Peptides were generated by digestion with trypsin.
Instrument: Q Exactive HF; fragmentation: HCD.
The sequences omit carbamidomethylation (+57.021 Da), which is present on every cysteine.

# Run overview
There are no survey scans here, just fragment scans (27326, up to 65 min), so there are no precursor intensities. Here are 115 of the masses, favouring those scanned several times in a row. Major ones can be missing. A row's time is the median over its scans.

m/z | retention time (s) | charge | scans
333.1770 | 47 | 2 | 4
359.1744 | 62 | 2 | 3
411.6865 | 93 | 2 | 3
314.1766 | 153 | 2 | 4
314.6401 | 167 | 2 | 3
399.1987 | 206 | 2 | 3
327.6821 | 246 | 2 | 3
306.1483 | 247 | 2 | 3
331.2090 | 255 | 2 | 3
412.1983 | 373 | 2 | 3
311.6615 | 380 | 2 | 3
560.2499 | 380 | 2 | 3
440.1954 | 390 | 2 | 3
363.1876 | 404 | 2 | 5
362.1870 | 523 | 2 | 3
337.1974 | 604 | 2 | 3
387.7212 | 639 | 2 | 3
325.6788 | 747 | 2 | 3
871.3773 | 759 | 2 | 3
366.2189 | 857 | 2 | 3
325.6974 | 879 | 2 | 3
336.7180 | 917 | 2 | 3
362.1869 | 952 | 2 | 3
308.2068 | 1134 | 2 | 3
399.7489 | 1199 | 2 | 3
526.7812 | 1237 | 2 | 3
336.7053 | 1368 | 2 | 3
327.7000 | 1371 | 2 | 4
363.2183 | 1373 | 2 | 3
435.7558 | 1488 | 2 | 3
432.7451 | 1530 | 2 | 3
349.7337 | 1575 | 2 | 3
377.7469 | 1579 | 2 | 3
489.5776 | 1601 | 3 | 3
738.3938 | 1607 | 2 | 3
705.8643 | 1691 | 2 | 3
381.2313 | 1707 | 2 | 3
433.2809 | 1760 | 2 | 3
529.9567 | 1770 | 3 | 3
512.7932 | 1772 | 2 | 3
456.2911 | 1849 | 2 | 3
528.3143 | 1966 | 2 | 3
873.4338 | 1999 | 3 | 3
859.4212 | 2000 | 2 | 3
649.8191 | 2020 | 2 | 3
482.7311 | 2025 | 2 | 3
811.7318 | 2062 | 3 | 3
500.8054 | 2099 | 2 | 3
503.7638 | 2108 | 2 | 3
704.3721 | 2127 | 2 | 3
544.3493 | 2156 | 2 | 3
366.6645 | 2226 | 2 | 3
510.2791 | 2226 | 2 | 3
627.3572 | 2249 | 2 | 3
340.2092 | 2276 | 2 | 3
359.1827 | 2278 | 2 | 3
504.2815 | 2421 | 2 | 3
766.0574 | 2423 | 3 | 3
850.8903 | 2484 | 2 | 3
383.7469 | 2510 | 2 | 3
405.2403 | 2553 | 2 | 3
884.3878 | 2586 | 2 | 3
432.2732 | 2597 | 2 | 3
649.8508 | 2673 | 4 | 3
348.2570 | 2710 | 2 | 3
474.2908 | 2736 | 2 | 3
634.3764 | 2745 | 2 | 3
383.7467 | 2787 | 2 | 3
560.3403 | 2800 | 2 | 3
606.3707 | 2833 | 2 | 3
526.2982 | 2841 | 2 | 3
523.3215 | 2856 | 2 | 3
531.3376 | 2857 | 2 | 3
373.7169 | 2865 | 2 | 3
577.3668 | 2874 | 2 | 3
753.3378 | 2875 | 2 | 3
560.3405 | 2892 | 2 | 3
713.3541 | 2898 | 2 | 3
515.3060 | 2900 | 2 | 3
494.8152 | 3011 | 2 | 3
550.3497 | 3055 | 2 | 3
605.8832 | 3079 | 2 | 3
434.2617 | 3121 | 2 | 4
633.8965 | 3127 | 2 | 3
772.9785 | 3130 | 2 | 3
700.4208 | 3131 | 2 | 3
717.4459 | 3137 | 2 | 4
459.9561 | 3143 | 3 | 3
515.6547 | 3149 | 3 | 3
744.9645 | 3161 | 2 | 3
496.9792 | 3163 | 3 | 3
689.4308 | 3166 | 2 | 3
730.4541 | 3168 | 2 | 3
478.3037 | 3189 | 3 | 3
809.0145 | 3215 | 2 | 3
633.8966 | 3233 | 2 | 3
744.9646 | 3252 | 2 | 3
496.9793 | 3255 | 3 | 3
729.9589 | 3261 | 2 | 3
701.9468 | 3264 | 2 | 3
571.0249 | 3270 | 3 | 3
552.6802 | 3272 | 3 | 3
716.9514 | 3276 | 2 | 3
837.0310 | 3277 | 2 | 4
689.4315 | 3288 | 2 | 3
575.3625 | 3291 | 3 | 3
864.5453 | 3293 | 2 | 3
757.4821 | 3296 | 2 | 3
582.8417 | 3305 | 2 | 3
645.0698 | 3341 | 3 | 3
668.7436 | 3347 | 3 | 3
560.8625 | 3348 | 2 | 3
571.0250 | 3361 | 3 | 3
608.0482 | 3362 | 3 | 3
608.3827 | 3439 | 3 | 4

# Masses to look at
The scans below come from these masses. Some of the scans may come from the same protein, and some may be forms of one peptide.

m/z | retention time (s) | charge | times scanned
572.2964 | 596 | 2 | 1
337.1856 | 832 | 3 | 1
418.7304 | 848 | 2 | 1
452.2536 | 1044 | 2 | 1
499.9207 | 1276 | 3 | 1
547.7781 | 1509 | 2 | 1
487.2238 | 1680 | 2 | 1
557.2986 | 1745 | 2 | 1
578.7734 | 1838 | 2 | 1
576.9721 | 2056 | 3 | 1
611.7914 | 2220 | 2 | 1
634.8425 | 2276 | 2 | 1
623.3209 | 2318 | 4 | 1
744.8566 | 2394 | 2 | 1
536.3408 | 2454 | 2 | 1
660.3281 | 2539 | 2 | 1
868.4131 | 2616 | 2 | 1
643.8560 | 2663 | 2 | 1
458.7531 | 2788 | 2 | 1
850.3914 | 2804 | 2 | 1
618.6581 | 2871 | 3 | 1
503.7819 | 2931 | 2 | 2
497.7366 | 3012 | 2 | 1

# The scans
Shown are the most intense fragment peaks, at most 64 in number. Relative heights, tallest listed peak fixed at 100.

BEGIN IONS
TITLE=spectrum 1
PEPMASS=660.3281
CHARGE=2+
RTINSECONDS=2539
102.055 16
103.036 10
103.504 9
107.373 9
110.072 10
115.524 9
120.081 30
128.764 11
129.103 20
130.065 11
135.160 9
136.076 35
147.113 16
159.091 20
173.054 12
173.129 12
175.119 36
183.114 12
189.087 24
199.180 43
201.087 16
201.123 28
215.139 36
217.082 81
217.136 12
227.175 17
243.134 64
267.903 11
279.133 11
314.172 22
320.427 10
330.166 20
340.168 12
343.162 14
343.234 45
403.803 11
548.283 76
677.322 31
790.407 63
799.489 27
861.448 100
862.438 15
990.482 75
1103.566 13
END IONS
Interpretation: TDIEALEPFER
Match confidence: 0.99
Peak annotations:
102.055: Imm-E
120.081: Imm-F
175.119: y1
189.087: a2
201.087: EA internal
215.139: IE-CO internal
217.082: b2
243.134: IE internal
314.172: IEA internal
330.166: b3
548.283: y4
677.322: y5
790.407: y6
861.448: y7
990.482: y8
1103.566: y9

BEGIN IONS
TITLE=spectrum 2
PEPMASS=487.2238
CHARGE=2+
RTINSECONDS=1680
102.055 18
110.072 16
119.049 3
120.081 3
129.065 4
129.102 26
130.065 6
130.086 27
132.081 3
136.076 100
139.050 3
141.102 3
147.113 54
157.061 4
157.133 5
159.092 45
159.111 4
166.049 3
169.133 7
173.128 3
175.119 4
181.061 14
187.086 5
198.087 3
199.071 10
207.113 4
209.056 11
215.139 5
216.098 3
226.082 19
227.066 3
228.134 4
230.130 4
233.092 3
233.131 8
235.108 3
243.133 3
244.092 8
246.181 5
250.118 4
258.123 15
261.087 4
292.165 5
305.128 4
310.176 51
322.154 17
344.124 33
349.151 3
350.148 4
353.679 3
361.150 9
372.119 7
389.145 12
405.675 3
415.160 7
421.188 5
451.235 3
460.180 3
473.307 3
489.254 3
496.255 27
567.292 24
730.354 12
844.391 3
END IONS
Interpretation: ENYAWYK
Match confidence: 0.98
Peak annotations:
102.055: a1
129.102: y1-H2O
130.086: y1-NH3
136.076: Imm-Y
147.113: y1
159.092: Imm-W
207.113: YA-CO internal
216.098: a2
226.082: b2-H2O
227.066: b2-NH3
230.130: AW-CO internal
235.108: YA internal
244.092: b2
258.123: AW internal
292.165: y2-H2O
310.176: y2
322.154: WY-CO internal
349.151: NYA internal
350.148: WY internal
389.145: b3-H2O
421.188: YAW internal
460.180: b4-H2O
496.255: y3
567.292: y4
730.354: y5
844.391: y6

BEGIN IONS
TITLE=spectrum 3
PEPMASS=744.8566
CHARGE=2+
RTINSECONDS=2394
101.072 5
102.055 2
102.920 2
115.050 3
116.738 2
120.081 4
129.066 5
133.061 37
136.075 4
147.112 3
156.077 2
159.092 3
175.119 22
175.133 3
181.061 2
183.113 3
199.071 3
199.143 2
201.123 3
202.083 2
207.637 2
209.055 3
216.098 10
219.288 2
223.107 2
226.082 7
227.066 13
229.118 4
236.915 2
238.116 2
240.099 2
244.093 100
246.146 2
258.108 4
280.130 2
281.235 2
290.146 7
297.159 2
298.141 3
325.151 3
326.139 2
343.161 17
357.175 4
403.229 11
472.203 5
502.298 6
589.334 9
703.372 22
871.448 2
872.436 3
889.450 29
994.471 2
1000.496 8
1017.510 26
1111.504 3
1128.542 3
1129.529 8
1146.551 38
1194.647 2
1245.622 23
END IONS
Interpretation: DQVEQWNSVLDR
Match confidence: 0.99
Peak annotations:
101.072: Imm-Q
102.055: Imm-E
159.092: Imm-W
175.119: y1
201.123: VE-CO internal
202.083: NS internal
216.098: a2
226.082: b2-H2O
227.066: b2-NH3
229.118: VE internal
240.099: EQ-H2O internal
244.093: b2
258.108: EQ internal
290.146: y2
325.151: b3-H2O
343.161: b3
357.175: QVE internal
403.229: y3
472.203: b4
502.298: y4
589.334: y5
703.372: y6
871.448: y7-H2O
889.450: y7
1017.510: y8
1128.542: y9-H2O
1129.529: y9-NH3
1146.551: y9
1245.622: y10

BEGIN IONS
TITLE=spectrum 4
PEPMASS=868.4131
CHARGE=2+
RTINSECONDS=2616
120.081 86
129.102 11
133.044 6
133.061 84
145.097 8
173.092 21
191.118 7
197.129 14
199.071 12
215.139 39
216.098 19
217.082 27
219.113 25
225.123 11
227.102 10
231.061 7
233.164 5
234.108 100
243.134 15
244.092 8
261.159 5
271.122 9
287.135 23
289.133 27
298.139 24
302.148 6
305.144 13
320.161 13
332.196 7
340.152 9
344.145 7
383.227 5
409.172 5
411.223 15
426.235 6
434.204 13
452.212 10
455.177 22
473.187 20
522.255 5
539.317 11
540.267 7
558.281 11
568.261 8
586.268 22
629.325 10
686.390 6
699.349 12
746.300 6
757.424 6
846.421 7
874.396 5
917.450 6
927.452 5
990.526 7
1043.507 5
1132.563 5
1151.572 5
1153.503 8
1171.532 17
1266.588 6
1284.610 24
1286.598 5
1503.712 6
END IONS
Interpretation: ELDDICKPEAIFATN
Match confidence: 0.99
Peak annotations:
120.081: Imm-F
133.044: Imm-C(cam)
133.061: y1
145.097: AT-CO internal
173.092: AT internal
191.118: FA-CO internal
215.139: a2
216.098: y2-H2O
217.082: y2-NH3
219.113: FA internal
225.123: b2-H2O
227.102: PE internal
231.061: DD internal
233.164: IF-CO internal
234.108: y2
243.134: b2
261.159: IF internal
287.135: y3-H2O
289.133: CK internal
298.139: PEA internal
302.148: FAT-H2O internal
305.144: y3
320.161: FAT internal
332.196: AIF internal
340.152: b3-H2O
344.145: LDD internal
411.223: PEAI internal
426.235: KPEA internal
434.204: y4-H2O
452.212: y4
455.177: b4-H2O
473.187: b4
568.261: b5-H2O
586.268: b5
629.325: PEAIFA internal
746.300: b6
874.396: b7
990.526: y9
1153.503: b10-H2O
1171.532: b10
1266.588: b11-H2O
1284.610: b11

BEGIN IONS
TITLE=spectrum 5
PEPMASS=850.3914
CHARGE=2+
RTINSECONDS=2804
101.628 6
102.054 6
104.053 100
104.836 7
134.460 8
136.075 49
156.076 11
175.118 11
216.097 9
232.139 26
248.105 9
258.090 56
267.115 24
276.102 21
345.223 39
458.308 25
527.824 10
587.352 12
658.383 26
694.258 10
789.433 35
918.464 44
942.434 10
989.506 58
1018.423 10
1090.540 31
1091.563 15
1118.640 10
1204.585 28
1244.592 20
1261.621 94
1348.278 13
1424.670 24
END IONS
Interpretation: GSMYGNTAEMAEILGR
Match confidence: 0.99
Peak annotations:
102.054: Imm-E
104.053: Imm-M
136.075: Imm-Y
175.118: y1
216.097: NT internal
232.139: y2
248.105: a3
258.090: b3-H2O
276.102: b3
345.223: y3
458.308: y4
587.352: y5
658.383: y6
694.258: b7-NH3
789.433: y7
918.464: y8
989.506: y9
1090.540: y10
1204.585: y11
1244.592: y12-NH3
1261.621: y12
1424.670: y13

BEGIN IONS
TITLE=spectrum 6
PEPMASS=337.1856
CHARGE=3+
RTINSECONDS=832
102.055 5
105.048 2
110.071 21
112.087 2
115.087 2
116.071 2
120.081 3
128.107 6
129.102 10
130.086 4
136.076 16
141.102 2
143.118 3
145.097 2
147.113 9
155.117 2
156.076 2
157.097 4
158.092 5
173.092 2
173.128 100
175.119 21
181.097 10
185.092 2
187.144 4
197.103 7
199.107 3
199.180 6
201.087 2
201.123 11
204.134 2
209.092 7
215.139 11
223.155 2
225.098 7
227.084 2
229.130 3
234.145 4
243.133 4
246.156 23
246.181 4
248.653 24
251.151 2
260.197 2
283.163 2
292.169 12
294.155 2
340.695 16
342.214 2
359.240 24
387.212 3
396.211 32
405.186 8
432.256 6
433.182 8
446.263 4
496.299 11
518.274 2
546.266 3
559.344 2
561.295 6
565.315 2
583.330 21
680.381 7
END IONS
Interpretation: SLEPSHLAR
Match confidence: 0.99
Peak annotations:
102.055: Imm-E
110.071: Imm-H
112.087: Imm-R-NH3
157.097: PS-CO internal
158.092: y1-NH3
173.128: a2
175.119: y1
185.092: PS internal
197.103: SH-CO internal
201.123: b2
215.139: LE-CO internal
223.155: HL-CO internal
225.098: SH internal
229.130: y2-NH3
243.133: LE internal
246.156: y2
248.653: y4(2+)
251.151: HL internal
283.163: y5-H2O(2+)
292.169: y5(2+)
340.695: y6(2+)
342.214: y3-NH3
359.240: y3
396.211: y7-H2O(2+)
496.299: y4
565.315: y5-H2O
583.330: y5
680.381: y6

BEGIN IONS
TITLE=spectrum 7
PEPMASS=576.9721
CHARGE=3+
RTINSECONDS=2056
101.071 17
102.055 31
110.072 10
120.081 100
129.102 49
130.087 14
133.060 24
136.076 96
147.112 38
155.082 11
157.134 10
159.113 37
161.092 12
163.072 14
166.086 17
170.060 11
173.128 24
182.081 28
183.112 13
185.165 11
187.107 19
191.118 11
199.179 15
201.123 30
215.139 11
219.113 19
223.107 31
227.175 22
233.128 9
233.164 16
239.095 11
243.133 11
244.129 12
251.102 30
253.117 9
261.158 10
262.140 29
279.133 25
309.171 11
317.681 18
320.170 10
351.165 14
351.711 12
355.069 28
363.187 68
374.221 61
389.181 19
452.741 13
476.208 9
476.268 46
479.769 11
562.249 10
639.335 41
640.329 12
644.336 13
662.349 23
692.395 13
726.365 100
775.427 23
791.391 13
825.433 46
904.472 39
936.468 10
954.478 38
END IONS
Interpretation: KKEEFLEVSYLTDK
Match confidence: 0.99
Peak annotations:
102.055: Imm-E
120.081: Imm-F
129.102: b2(2+)
130.087: y1-NH3
136.076: Imm-Y
147.112: y1
159.113: VS-CO internal
187.107: VS internal
215.139: LT internal
223.107: SY-CO internal
233.164: FL-CO internal
243.133: LE internal
244.129: y2-H2O
251.102: SY internal
261.158: FL internal
262.140: y2
320.170: y5(2+)
363.187: y3
452.741: b7(2+)
476.268: y4
639.335: y5
644.336: b5-H2O
662.349: b5
726.365: y6
775.427: b6
825.433: y7
904.472: b7
936.468: y8-H2O
954.478: y8

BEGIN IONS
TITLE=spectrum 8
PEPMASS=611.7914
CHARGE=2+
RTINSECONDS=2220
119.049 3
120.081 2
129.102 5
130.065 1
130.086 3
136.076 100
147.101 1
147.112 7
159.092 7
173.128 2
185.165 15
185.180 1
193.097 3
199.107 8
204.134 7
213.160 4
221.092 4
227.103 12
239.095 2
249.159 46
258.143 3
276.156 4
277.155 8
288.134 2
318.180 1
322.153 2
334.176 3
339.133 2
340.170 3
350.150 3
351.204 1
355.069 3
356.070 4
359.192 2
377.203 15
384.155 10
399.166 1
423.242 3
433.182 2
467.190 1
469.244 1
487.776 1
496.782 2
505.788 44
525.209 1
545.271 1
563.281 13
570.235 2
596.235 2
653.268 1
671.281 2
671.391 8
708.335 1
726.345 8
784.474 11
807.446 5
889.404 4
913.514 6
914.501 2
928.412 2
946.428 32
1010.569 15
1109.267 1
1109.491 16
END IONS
Interpretation: IYGYYWTEK
Match confidence: 0.99
Peak annotations:
129.102: y1-H2O
130.086: y1-NH3
136.076: Imm-Y
147.112: y1
159.092: Imm-W
193.097: YG-CO internal
221.092: YG internal
249.159: a2
258.143: y2-H2O
276.156: y2
277.155: b2
288.134: WT internal
322.153: YW-CO internal
334.176: b3
350.150: YW internal
359.192: y3-H2O
377.203: y3
384.155: YGY internal
545.271: y4-H2O
563.281: y4
570.235: GYYW internal
708.335: y5-H2O
726.345: y5
889.404: y6
928.412: y7-H2O
946.428: y7
1109.491: y8

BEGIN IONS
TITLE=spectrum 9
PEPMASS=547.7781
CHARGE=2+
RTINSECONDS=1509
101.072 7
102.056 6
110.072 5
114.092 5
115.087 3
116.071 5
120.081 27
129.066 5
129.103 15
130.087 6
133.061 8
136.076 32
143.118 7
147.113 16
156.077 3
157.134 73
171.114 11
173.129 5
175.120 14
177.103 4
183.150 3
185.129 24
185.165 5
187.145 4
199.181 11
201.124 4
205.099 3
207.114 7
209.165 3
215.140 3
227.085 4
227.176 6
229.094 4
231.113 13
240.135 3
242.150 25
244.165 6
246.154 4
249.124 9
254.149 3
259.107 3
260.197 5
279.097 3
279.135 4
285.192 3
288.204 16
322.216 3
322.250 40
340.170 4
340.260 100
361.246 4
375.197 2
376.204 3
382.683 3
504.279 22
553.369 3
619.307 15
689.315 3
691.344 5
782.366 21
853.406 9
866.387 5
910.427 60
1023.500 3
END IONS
Interpretation: ALGAYDSEIR
Match confidence: 0.99
Peak annotations:
101.072: GA-CO internal
102.056: Imm-E
129.066: GA internal
136.076: Imm-Y
143.118: LG-CO internal
157.134: a2
171.114: LG internal
175.120: y1
185.129: b2
242.150: b3
279.097: YD internal
288.204: y2
382.683: y6-H2O(2+)
504.279: y4
619.307: y5
782.366: y6
853.406: y7
910.427: y8

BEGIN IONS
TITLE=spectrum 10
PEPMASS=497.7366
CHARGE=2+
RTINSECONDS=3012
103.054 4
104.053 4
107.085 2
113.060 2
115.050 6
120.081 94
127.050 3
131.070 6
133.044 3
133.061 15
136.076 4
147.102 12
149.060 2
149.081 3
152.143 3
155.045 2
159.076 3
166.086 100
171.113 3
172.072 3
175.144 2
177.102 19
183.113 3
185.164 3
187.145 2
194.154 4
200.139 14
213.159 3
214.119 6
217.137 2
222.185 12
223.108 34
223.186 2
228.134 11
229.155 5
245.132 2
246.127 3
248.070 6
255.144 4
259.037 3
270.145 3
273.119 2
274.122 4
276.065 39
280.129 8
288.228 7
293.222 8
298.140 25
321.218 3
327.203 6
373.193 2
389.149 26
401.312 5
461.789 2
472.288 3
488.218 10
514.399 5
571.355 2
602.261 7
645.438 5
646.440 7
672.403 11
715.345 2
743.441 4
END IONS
Interpretation: DCLVNIGGF
Match confidence: 0.99
Peak annotations:
115.050: GG internal
120.081: Imm-F
133.044: Imm-C(cam)
166.086: y1
171.113: IG internal
185.164: LV-CO internal
200.139: NI-CO internal
213.159: LV internal
214.119: VN internal
223.108: y2
228.134: NI internal
246.127: CL-CO internal
248.070: a2
274.122: CL internal
276.065: b2
280.129: y3
327.203: LVN internal
373.193: CLV internal
389.149: b3
488.218: b4
602.261: b5
715.345: b6

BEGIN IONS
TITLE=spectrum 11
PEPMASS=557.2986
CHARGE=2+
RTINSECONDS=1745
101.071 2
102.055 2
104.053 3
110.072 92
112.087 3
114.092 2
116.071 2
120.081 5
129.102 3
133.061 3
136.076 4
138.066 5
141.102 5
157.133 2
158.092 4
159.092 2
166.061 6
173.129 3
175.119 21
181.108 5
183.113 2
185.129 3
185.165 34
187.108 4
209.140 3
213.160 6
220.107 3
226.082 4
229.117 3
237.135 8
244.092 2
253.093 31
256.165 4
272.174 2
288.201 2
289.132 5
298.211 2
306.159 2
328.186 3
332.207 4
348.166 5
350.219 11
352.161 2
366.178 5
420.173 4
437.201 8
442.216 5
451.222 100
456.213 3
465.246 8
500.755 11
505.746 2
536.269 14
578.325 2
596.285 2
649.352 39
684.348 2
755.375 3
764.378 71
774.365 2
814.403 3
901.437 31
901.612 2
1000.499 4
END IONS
Interpretation: LVHDLVMMR
Match confidence: 0.99
Peak annotations:
104.053: Imm-M
110.072: Imm-H
112.087: Imm-R-NH3
158.092: y1-NH3
175.119: y1
185.165: a2
209.140: VH-CO internal
213.160: b2
229.117: DL internal
237.135: VH internal
253.093: HD internal
289.132: y2-NH3
306.159: y2
328.186: DLV internal
332.207: b3-H2O
350.219: b3
352.161: VHD internal
366.178: HDL internal
420.173: y3-NH3
437.201: y3
442.216: y7-H2O(2+)
451.222: y7(2+)
465.246: b4
500.755: y8(2+)
536.269: y4
578.325: b5
649.352: y5
764.378: y6
901.437: y7
1000.499: y8

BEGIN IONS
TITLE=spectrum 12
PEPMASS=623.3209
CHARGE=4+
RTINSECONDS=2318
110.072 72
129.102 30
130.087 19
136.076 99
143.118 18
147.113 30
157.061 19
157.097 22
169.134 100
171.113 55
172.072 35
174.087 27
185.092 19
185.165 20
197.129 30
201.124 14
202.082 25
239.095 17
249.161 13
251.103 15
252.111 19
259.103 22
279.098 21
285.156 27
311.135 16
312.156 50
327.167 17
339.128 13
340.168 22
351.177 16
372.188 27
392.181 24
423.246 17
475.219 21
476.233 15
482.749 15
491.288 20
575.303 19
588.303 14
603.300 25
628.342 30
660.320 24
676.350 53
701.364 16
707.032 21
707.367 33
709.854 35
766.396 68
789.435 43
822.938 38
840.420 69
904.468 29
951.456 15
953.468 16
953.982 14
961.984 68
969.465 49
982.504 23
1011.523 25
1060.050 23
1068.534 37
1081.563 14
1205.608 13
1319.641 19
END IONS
Interpretation: IGNSPVDYIIVNHVEPDHSGSIK
Match confidence: 0.99
Peak annotations:
110.072: Imm-H
129.102: y1-H2O
130.087: y1-NH3
136.076: Imm-Y
143.118: a2
147.113: y1
157.097: SP-CO internal
169.134: PV-CO internal
171.113: b2
172.072: GN internal
174.087: NS-CO internal
185.092: SP internal
197.129: PV internal
201.124: SI internal
202.082: NS internal
251.103: DY-CO internal
252.111: NH internal
259.103: GNS internal
279.098: DY internal
285.156: b3
312.156: PVD internal
351.177: VNH internal
372.188: b4
392.181: DYI internal
475.219: PVDY internal
476.233: y9-H2O(2+)
491.288: y5
588.303: PVDYI internal
603.300: y11(2+)
628.342: y6
660.320: y12(2+)
707.032: y19(3+)
707.367: y19(3+) 13C
709.854: y13(2+)
766.396: y14(2+)
822.938: y15(2+)
840.420: y8
904.468: y16(2+)
951.456: y9-H2O
953.468: y17-NH3(2+)
961.984: y17(2+)
969.465: y9
1011.523: y18(2+)
1060.050: y19(2+)
1068.534: y10
1319.641: y12

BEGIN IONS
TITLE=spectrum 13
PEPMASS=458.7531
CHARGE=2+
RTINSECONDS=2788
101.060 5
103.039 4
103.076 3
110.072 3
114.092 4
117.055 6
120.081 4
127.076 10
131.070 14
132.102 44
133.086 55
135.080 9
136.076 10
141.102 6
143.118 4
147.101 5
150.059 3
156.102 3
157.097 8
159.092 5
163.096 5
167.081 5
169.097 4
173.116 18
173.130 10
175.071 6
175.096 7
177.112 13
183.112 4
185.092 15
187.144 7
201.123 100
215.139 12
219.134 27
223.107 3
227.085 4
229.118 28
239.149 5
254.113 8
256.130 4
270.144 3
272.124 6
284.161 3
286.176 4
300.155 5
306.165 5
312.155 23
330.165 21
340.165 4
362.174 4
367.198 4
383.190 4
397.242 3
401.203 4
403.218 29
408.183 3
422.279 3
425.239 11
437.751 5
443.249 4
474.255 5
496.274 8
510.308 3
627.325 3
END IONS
Interpretation: DLTLAPSSL
Match confidence: 0.99
Peak annotations:
114.092: y1-H2O
132.102: y1
141.102: AP-CO internal
157.097: PS-CO internal
167.081: PS-H2O internal
169.097: AP internal
175.071: SS internal
185.092: PS internal
187.144: LT-CO internal
201.123: a2
215.139: LT internal
219.134: y2
229.118: b2
254.113: PSS-H2O internal
256.130: APS internal
272.124: PSS internal
286.176: TLA internal
306.165: y3
312.155: b3-H2O
330.165: b3
403.218: y4
425.239: b4-H2O
443.249: b4
474.255: y5
496.274: b5-H2O

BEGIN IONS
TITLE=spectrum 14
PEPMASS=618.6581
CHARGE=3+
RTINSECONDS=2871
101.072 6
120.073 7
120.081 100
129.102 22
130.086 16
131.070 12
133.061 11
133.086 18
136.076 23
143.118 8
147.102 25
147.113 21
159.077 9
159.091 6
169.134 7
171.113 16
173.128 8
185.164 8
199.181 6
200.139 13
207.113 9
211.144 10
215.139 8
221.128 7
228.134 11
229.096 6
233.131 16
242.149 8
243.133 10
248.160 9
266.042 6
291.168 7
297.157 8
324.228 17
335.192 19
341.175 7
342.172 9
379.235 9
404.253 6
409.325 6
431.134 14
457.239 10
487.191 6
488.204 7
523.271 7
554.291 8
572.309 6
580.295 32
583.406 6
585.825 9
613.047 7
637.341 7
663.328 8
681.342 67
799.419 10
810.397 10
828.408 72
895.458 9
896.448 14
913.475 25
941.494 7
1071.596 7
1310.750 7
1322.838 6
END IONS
Interpretation: LGLGSGSLNNLFTGSTSTK
Match confidence: 0.99
Peak annotations:
120.081: Imm-F
129.102: y1-H2O
130.086: y1-NH3
143.118: a2
147.113: y1
159.077: TG internal
171.113: b2
200.139: LN-CO internal
228.134: LN internal
248.160: y2
335.192: y3
341.175: y7(2+)
523.271: y5
554.291: b7-H2O
572.309: b7
580.295: y6
663.328: y7-H2O
681.342: y7
810.397: y8-H2O
828.408: y8
895.458: b10-H2O
896.448: b10-NH3
913.475: b10
941.494: y9

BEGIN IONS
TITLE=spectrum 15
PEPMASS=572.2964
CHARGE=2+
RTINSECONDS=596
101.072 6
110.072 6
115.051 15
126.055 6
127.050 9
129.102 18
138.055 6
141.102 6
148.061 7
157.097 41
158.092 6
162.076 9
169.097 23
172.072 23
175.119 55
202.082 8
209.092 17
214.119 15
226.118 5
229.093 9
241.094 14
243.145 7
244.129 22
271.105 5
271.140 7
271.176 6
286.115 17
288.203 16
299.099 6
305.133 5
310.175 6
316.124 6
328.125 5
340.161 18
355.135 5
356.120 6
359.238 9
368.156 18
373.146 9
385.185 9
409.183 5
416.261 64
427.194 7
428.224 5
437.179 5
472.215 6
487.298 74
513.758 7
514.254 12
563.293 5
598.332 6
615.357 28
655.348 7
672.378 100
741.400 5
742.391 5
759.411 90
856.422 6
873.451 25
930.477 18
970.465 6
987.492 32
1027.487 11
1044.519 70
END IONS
Interpretation: VGGGNSGQAGAIR
Match confidence: 0.99
Peak annotations:
101.072: Imm-Q
115.051: GG internal
129.102: a2
157.097: b2
158.092: y1-NH3
172.072: GN internal
175.119: y1
202.082: NS internal
214.119: b3
229.093: GGN internal
243.145: a4
271.140: b4
271.176: y2-NH3
286.115: GGGN internal
288.203: y2
316.124: GGNS internal
359.238: y3
368.156: b5-NH3
385.185: b5
416.261: y4
428.224: y9-H2O(2+)
472.215: b6
487.298: y5
513.758: y12-H2O(2+)
514.254: y12-NH3(2+)
563.293: precursor-H2O(2+)
598.332: y6-NH3
615.357: y6
655.348: y7-NH3
672.378: y7
741.400: y8-H2O
759.411: y8
856.422: y9-NH3
873.451: y9
930.477: y10
970.465: y11-NH3
987.492: y11
1027.487: y12-NH3
1044.519: y12

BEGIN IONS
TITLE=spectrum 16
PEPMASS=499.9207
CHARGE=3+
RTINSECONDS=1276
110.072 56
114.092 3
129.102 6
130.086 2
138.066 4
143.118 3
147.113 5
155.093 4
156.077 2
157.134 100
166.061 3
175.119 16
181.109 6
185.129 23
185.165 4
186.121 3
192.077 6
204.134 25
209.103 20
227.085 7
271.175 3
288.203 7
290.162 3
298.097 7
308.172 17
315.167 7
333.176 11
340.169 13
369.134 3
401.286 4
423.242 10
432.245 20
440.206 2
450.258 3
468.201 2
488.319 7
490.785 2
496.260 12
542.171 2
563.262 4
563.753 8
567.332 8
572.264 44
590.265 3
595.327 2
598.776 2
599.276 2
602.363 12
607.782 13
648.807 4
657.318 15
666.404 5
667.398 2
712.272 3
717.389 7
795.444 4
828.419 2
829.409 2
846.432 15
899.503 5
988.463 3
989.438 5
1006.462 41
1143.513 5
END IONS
Interpretation: AIVAHCEDNSLIR
Match confidence: 0.99
Peak annotations:
110.072: Imm-H
157.134: a2
175.119: y1
181.109: AH-CO internal
185.129: b2
209.103: AH internal
271.175: y2-NH3
288.203: y2
298.097: HC internal
308.172: VAH internal
315.167: NSL internal
369.134: AHC internal
401.286: y3
468.201: VAHC internal
488.319: y4
563.262: y9-H2O(2+)
563.753: y9-NH3(2+)
572.264: y9(2+)
598.776: y10-H2O(2+)
599.276: y10-H2O(2+) 13C
602.363: y5
607.782: y10(2+)
648.807: y11-NH3(2+)
657.318: y11(2+)
717.389: y6
828.419: y7-H2O
829.409: y7-NH3
846.432: y7
989.438: y8-NH3
1006.462: y8
1143.513: y9

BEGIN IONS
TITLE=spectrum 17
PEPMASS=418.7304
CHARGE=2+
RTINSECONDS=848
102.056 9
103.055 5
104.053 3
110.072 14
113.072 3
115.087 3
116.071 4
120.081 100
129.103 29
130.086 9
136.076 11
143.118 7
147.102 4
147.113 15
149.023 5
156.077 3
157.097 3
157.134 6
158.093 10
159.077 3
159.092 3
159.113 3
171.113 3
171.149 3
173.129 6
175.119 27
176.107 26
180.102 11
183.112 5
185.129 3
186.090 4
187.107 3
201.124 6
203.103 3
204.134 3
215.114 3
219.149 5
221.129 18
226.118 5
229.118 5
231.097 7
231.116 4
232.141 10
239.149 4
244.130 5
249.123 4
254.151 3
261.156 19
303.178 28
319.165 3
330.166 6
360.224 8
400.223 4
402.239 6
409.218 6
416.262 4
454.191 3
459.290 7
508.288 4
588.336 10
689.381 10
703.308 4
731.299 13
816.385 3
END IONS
Interpretation: FTEVVNK
Match confidence: 0.98
Peak annotations:
102.056: Imm-E
120.081: Imm-F
129.103: y1-H2O
130.086: y1-NH3
147.113: y1
221.129: a2
231.116: b2-H2O
244.130: y2-NH3
249.123: b2
261.156: y2
330.166: TEV internal
360.224: y3
459.290: y4
588.336: y5
689.381: y6

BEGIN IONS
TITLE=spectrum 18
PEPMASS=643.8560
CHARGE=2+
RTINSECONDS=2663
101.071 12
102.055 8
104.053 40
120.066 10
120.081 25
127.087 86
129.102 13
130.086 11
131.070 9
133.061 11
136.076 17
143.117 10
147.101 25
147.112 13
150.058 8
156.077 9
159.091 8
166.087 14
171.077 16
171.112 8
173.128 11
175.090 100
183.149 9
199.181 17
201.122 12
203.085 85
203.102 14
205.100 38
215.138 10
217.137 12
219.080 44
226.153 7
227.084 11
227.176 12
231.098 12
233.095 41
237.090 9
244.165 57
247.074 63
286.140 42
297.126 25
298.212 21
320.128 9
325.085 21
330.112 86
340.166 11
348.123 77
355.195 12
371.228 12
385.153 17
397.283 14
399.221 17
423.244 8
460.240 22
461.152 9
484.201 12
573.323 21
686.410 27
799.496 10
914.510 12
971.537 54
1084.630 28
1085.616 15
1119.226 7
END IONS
Interpretation: AMLGDIIISEPK
Match confidence: 0.99
Peak annotations:
102.055: Imm-E
104.053: Imm-M
129.102: y1-H2O
130.086: y1-NH3
147.112: y1
175.090: a2
203.085: b2
244.165: y2
286.140: LGD internal
355.195: y3-H2O
399.221: LGDI internal
460.240: y4
573.323: y5
686.410: y6
799.496: y7
914.510: b9
971.537: y9
1084.630: y10

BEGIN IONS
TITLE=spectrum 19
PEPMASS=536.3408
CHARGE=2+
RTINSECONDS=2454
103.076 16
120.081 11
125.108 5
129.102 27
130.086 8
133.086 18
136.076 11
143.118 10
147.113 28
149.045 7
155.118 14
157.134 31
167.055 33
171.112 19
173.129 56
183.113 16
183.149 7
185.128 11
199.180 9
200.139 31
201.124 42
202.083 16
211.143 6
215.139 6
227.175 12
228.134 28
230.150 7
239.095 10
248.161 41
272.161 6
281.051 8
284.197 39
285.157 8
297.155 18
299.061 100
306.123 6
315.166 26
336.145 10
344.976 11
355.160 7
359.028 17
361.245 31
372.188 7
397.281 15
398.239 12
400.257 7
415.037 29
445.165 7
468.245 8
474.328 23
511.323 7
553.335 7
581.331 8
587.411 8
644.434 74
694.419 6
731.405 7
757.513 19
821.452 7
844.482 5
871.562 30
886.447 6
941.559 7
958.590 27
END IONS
Interpretation: LSNLGILITK
Match confidence: 0.99
Peak annotations:
129.102: y1-H2O
130.086: y1-NH3
143.118: LG-CO internal
147.113: y1
171.112: LG internal
173.129: a2
183.113: b2-H2O
199.180: IL-CO internal
200.139: NL-CO internal
201.124: b2
202.083: SN internal
215.139: IT internal
227.175: IL internal
228.134: NL internal
230.150: y2-H2O
248.161: y2
284.197: LGI internal
285.157: NLG internal
297.155: b3-H2O
315.166: b3
361.245: y3
372.188: SNLG internal
397.281: LGIL internal
398.239: NLGI internal
468.245: b5-NH3
474.328: y4
581.331: b6-NH3
587.411: y5
644.434: y6
694.419: b7-NH3
757.513: y7
871.562: y8
941.559: y9-NH3
958.590: y9

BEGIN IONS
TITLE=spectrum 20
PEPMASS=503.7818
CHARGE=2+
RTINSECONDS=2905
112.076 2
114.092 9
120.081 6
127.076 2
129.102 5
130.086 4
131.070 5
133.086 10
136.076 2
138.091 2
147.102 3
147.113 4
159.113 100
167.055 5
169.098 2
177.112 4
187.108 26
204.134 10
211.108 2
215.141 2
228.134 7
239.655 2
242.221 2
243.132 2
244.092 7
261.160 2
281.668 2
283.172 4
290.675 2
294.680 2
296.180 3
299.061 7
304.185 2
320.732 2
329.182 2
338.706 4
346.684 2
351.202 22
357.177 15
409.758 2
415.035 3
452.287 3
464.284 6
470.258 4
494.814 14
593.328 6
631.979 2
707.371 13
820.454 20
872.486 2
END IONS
Interpretation: SVLNEIFGK
Match confidence: 0.99
Peak annotations:
120.081: Imm-F
129.102: y1-H2O
130.086: y1-NH3
147.113: y1
159.113: a2
169.098: b2-H2O
187.108: b2
204.134: y2
215.141: EI-CO internal
228.134: LN internal
243.132: EI internal
244.092: NE internal
261.160: IF internal
351.202: y3
357.177: LNE internal
464.284: y4
470.258: LNEI internal
593.328: y5
707.371: y6
820.454: y7

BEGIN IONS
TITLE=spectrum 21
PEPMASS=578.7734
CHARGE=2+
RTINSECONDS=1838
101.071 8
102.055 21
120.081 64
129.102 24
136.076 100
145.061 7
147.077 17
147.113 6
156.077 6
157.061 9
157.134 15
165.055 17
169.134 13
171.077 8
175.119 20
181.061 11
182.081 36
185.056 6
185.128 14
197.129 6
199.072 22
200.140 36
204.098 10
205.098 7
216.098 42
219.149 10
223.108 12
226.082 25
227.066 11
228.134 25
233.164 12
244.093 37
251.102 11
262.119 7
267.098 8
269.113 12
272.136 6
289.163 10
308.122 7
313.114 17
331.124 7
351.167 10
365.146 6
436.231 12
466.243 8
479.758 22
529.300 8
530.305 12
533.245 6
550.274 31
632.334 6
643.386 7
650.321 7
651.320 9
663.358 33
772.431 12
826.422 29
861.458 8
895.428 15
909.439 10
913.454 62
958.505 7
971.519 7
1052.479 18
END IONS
Interpretation: NESYLNFNR
Match confidence: 0.99
Peak annotations:
102.055: Imm-E
120.081: Imm-F
136.076: Imm-Y
175.119: y1
200.140: LN-CO internal
216.098: a2
223.108: SY-CO internal
226.082: b2-H2O
227.066: b2-NH3
228.134: LN internal
244.093: b2
251.102: SY internal
262.119: NF internal
272.136: y2-NH3
289.163: y2
313.114: b3-H2O
331.124: b3
436.231: y3
533.245: y4-NH3
550.274: y4
663.358: y5
826.422: y6
913.454: y7

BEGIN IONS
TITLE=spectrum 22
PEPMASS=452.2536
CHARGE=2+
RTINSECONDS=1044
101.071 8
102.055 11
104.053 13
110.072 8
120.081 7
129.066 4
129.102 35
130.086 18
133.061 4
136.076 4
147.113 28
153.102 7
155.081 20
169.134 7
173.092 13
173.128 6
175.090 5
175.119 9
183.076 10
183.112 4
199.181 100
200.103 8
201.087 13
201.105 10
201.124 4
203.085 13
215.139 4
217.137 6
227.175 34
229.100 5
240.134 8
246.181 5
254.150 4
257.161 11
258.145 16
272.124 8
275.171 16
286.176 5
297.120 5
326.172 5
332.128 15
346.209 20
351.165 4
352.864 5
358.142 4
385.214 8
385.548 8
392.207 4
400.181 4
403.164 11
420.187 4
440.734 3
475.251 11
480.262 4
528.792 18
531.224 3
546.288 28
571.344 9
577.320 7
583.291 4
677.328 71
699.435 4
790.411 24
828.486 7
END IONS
Interpretation: ILMAEAQK
Match confidence: 0.99
Peak annotations:
101.071: Imm-Q
102.055: Imm-E
104.053: Imm-M
129.102: y1-H2O
130.086: y1-NH3
147.113: y1
173.092: AE-CO internal
175.090: MA-CO internal
183.076: AE-H2O internal
199.181: a2
200.103: AQ internal
201.087: AE internal
203.085: MA internal
227.175: b2
257.161: y2-H2O
258.145: y2-NH3
272.124: AEA internal
275.171: y2
332.128: MAE internal
346.209: y3
400.181: AEAQ internal
403.164: MAEA internal
475.251: y4
546.288: y5
677.328: y6
790.411: y7

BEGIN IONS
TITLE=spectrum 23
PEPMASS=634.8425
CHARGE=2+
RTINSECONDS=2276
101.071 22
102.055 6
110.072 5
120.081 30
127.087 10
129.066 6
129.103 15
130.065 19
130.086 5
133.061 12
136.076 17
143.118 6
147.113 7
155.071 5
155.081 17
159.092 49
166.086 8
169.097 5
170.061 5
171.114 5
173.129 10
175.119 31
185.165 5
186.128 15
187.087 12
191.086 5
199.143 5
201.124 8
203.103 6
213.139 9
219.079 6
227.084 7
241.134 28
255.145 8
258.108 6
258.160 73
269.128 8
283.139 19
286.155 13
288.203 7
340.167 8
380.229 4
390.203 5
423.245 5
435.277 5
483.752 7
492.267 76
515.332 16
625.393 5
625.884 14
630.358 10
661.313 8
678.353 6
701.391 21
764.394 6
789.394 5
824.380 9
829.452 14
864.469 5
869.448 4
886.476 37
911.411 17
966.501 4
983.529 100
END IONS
Interpretation: WVPGQADNLLR
Match confidence: 0.99
Peak annotations:
101.071: Imm-Q
127.087: PG-CO internal
155.081: PG internal
159.092: Imm-W
175.119: y1
258.160: a2
283.139: PGQ internal
286.155: b2
288.203: y2
483.752: y9-NH3(2+)
492.267: y9(2+)
515.332: y4
630.358: y5
701.391: y6
829.452: y7
869.448: y8-NH3
886.476: y8
966.501: y9-NH3
983.529: y9

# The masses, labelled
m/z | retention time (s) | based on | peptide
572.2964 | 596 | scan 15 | VGGGNSGQAGAIR
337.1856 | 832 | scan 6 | SLEPSHLAR
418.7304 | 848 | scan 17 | FTEVVNK
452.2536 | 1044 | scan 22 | ILMAEAQK
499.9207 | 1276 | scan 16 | AIVAHCEDNSLIR
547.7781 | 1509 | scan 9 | ALGAYDSEIR
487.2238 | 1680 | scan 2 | ENYAWYK
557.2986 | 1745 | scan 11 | LVHDLVMMR
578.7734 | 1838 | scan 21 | NESYLNFNR
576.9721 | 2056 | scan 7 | KKEEFLEVSYLTDK
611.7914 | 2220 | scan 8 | IYGYYWTEK
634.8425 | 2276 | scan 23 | WVPGQADNLLR
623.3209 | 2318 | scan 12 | IGNSPVDYIIVNHVEPDHSGSIK
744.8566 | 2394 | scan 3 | DQVEQWNSVLDR
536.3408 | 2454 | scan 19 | LSNLGILITK
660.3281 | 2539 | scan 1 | TDIEALEPFER
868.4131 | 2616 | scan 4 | ELDDICKPEAIFATN
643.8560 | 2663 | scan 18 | AMLGDIIISEPK
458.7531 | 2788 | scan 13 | DLTLAPSSL
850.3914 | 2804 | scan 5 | GSMYGNTAEMAEILGR
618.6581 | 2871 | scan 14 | LGLGSGSLNNLFTGSTSTK
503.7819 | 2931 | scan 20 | SVLNEIFGK
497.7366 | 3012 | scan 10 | DCLVNIGGF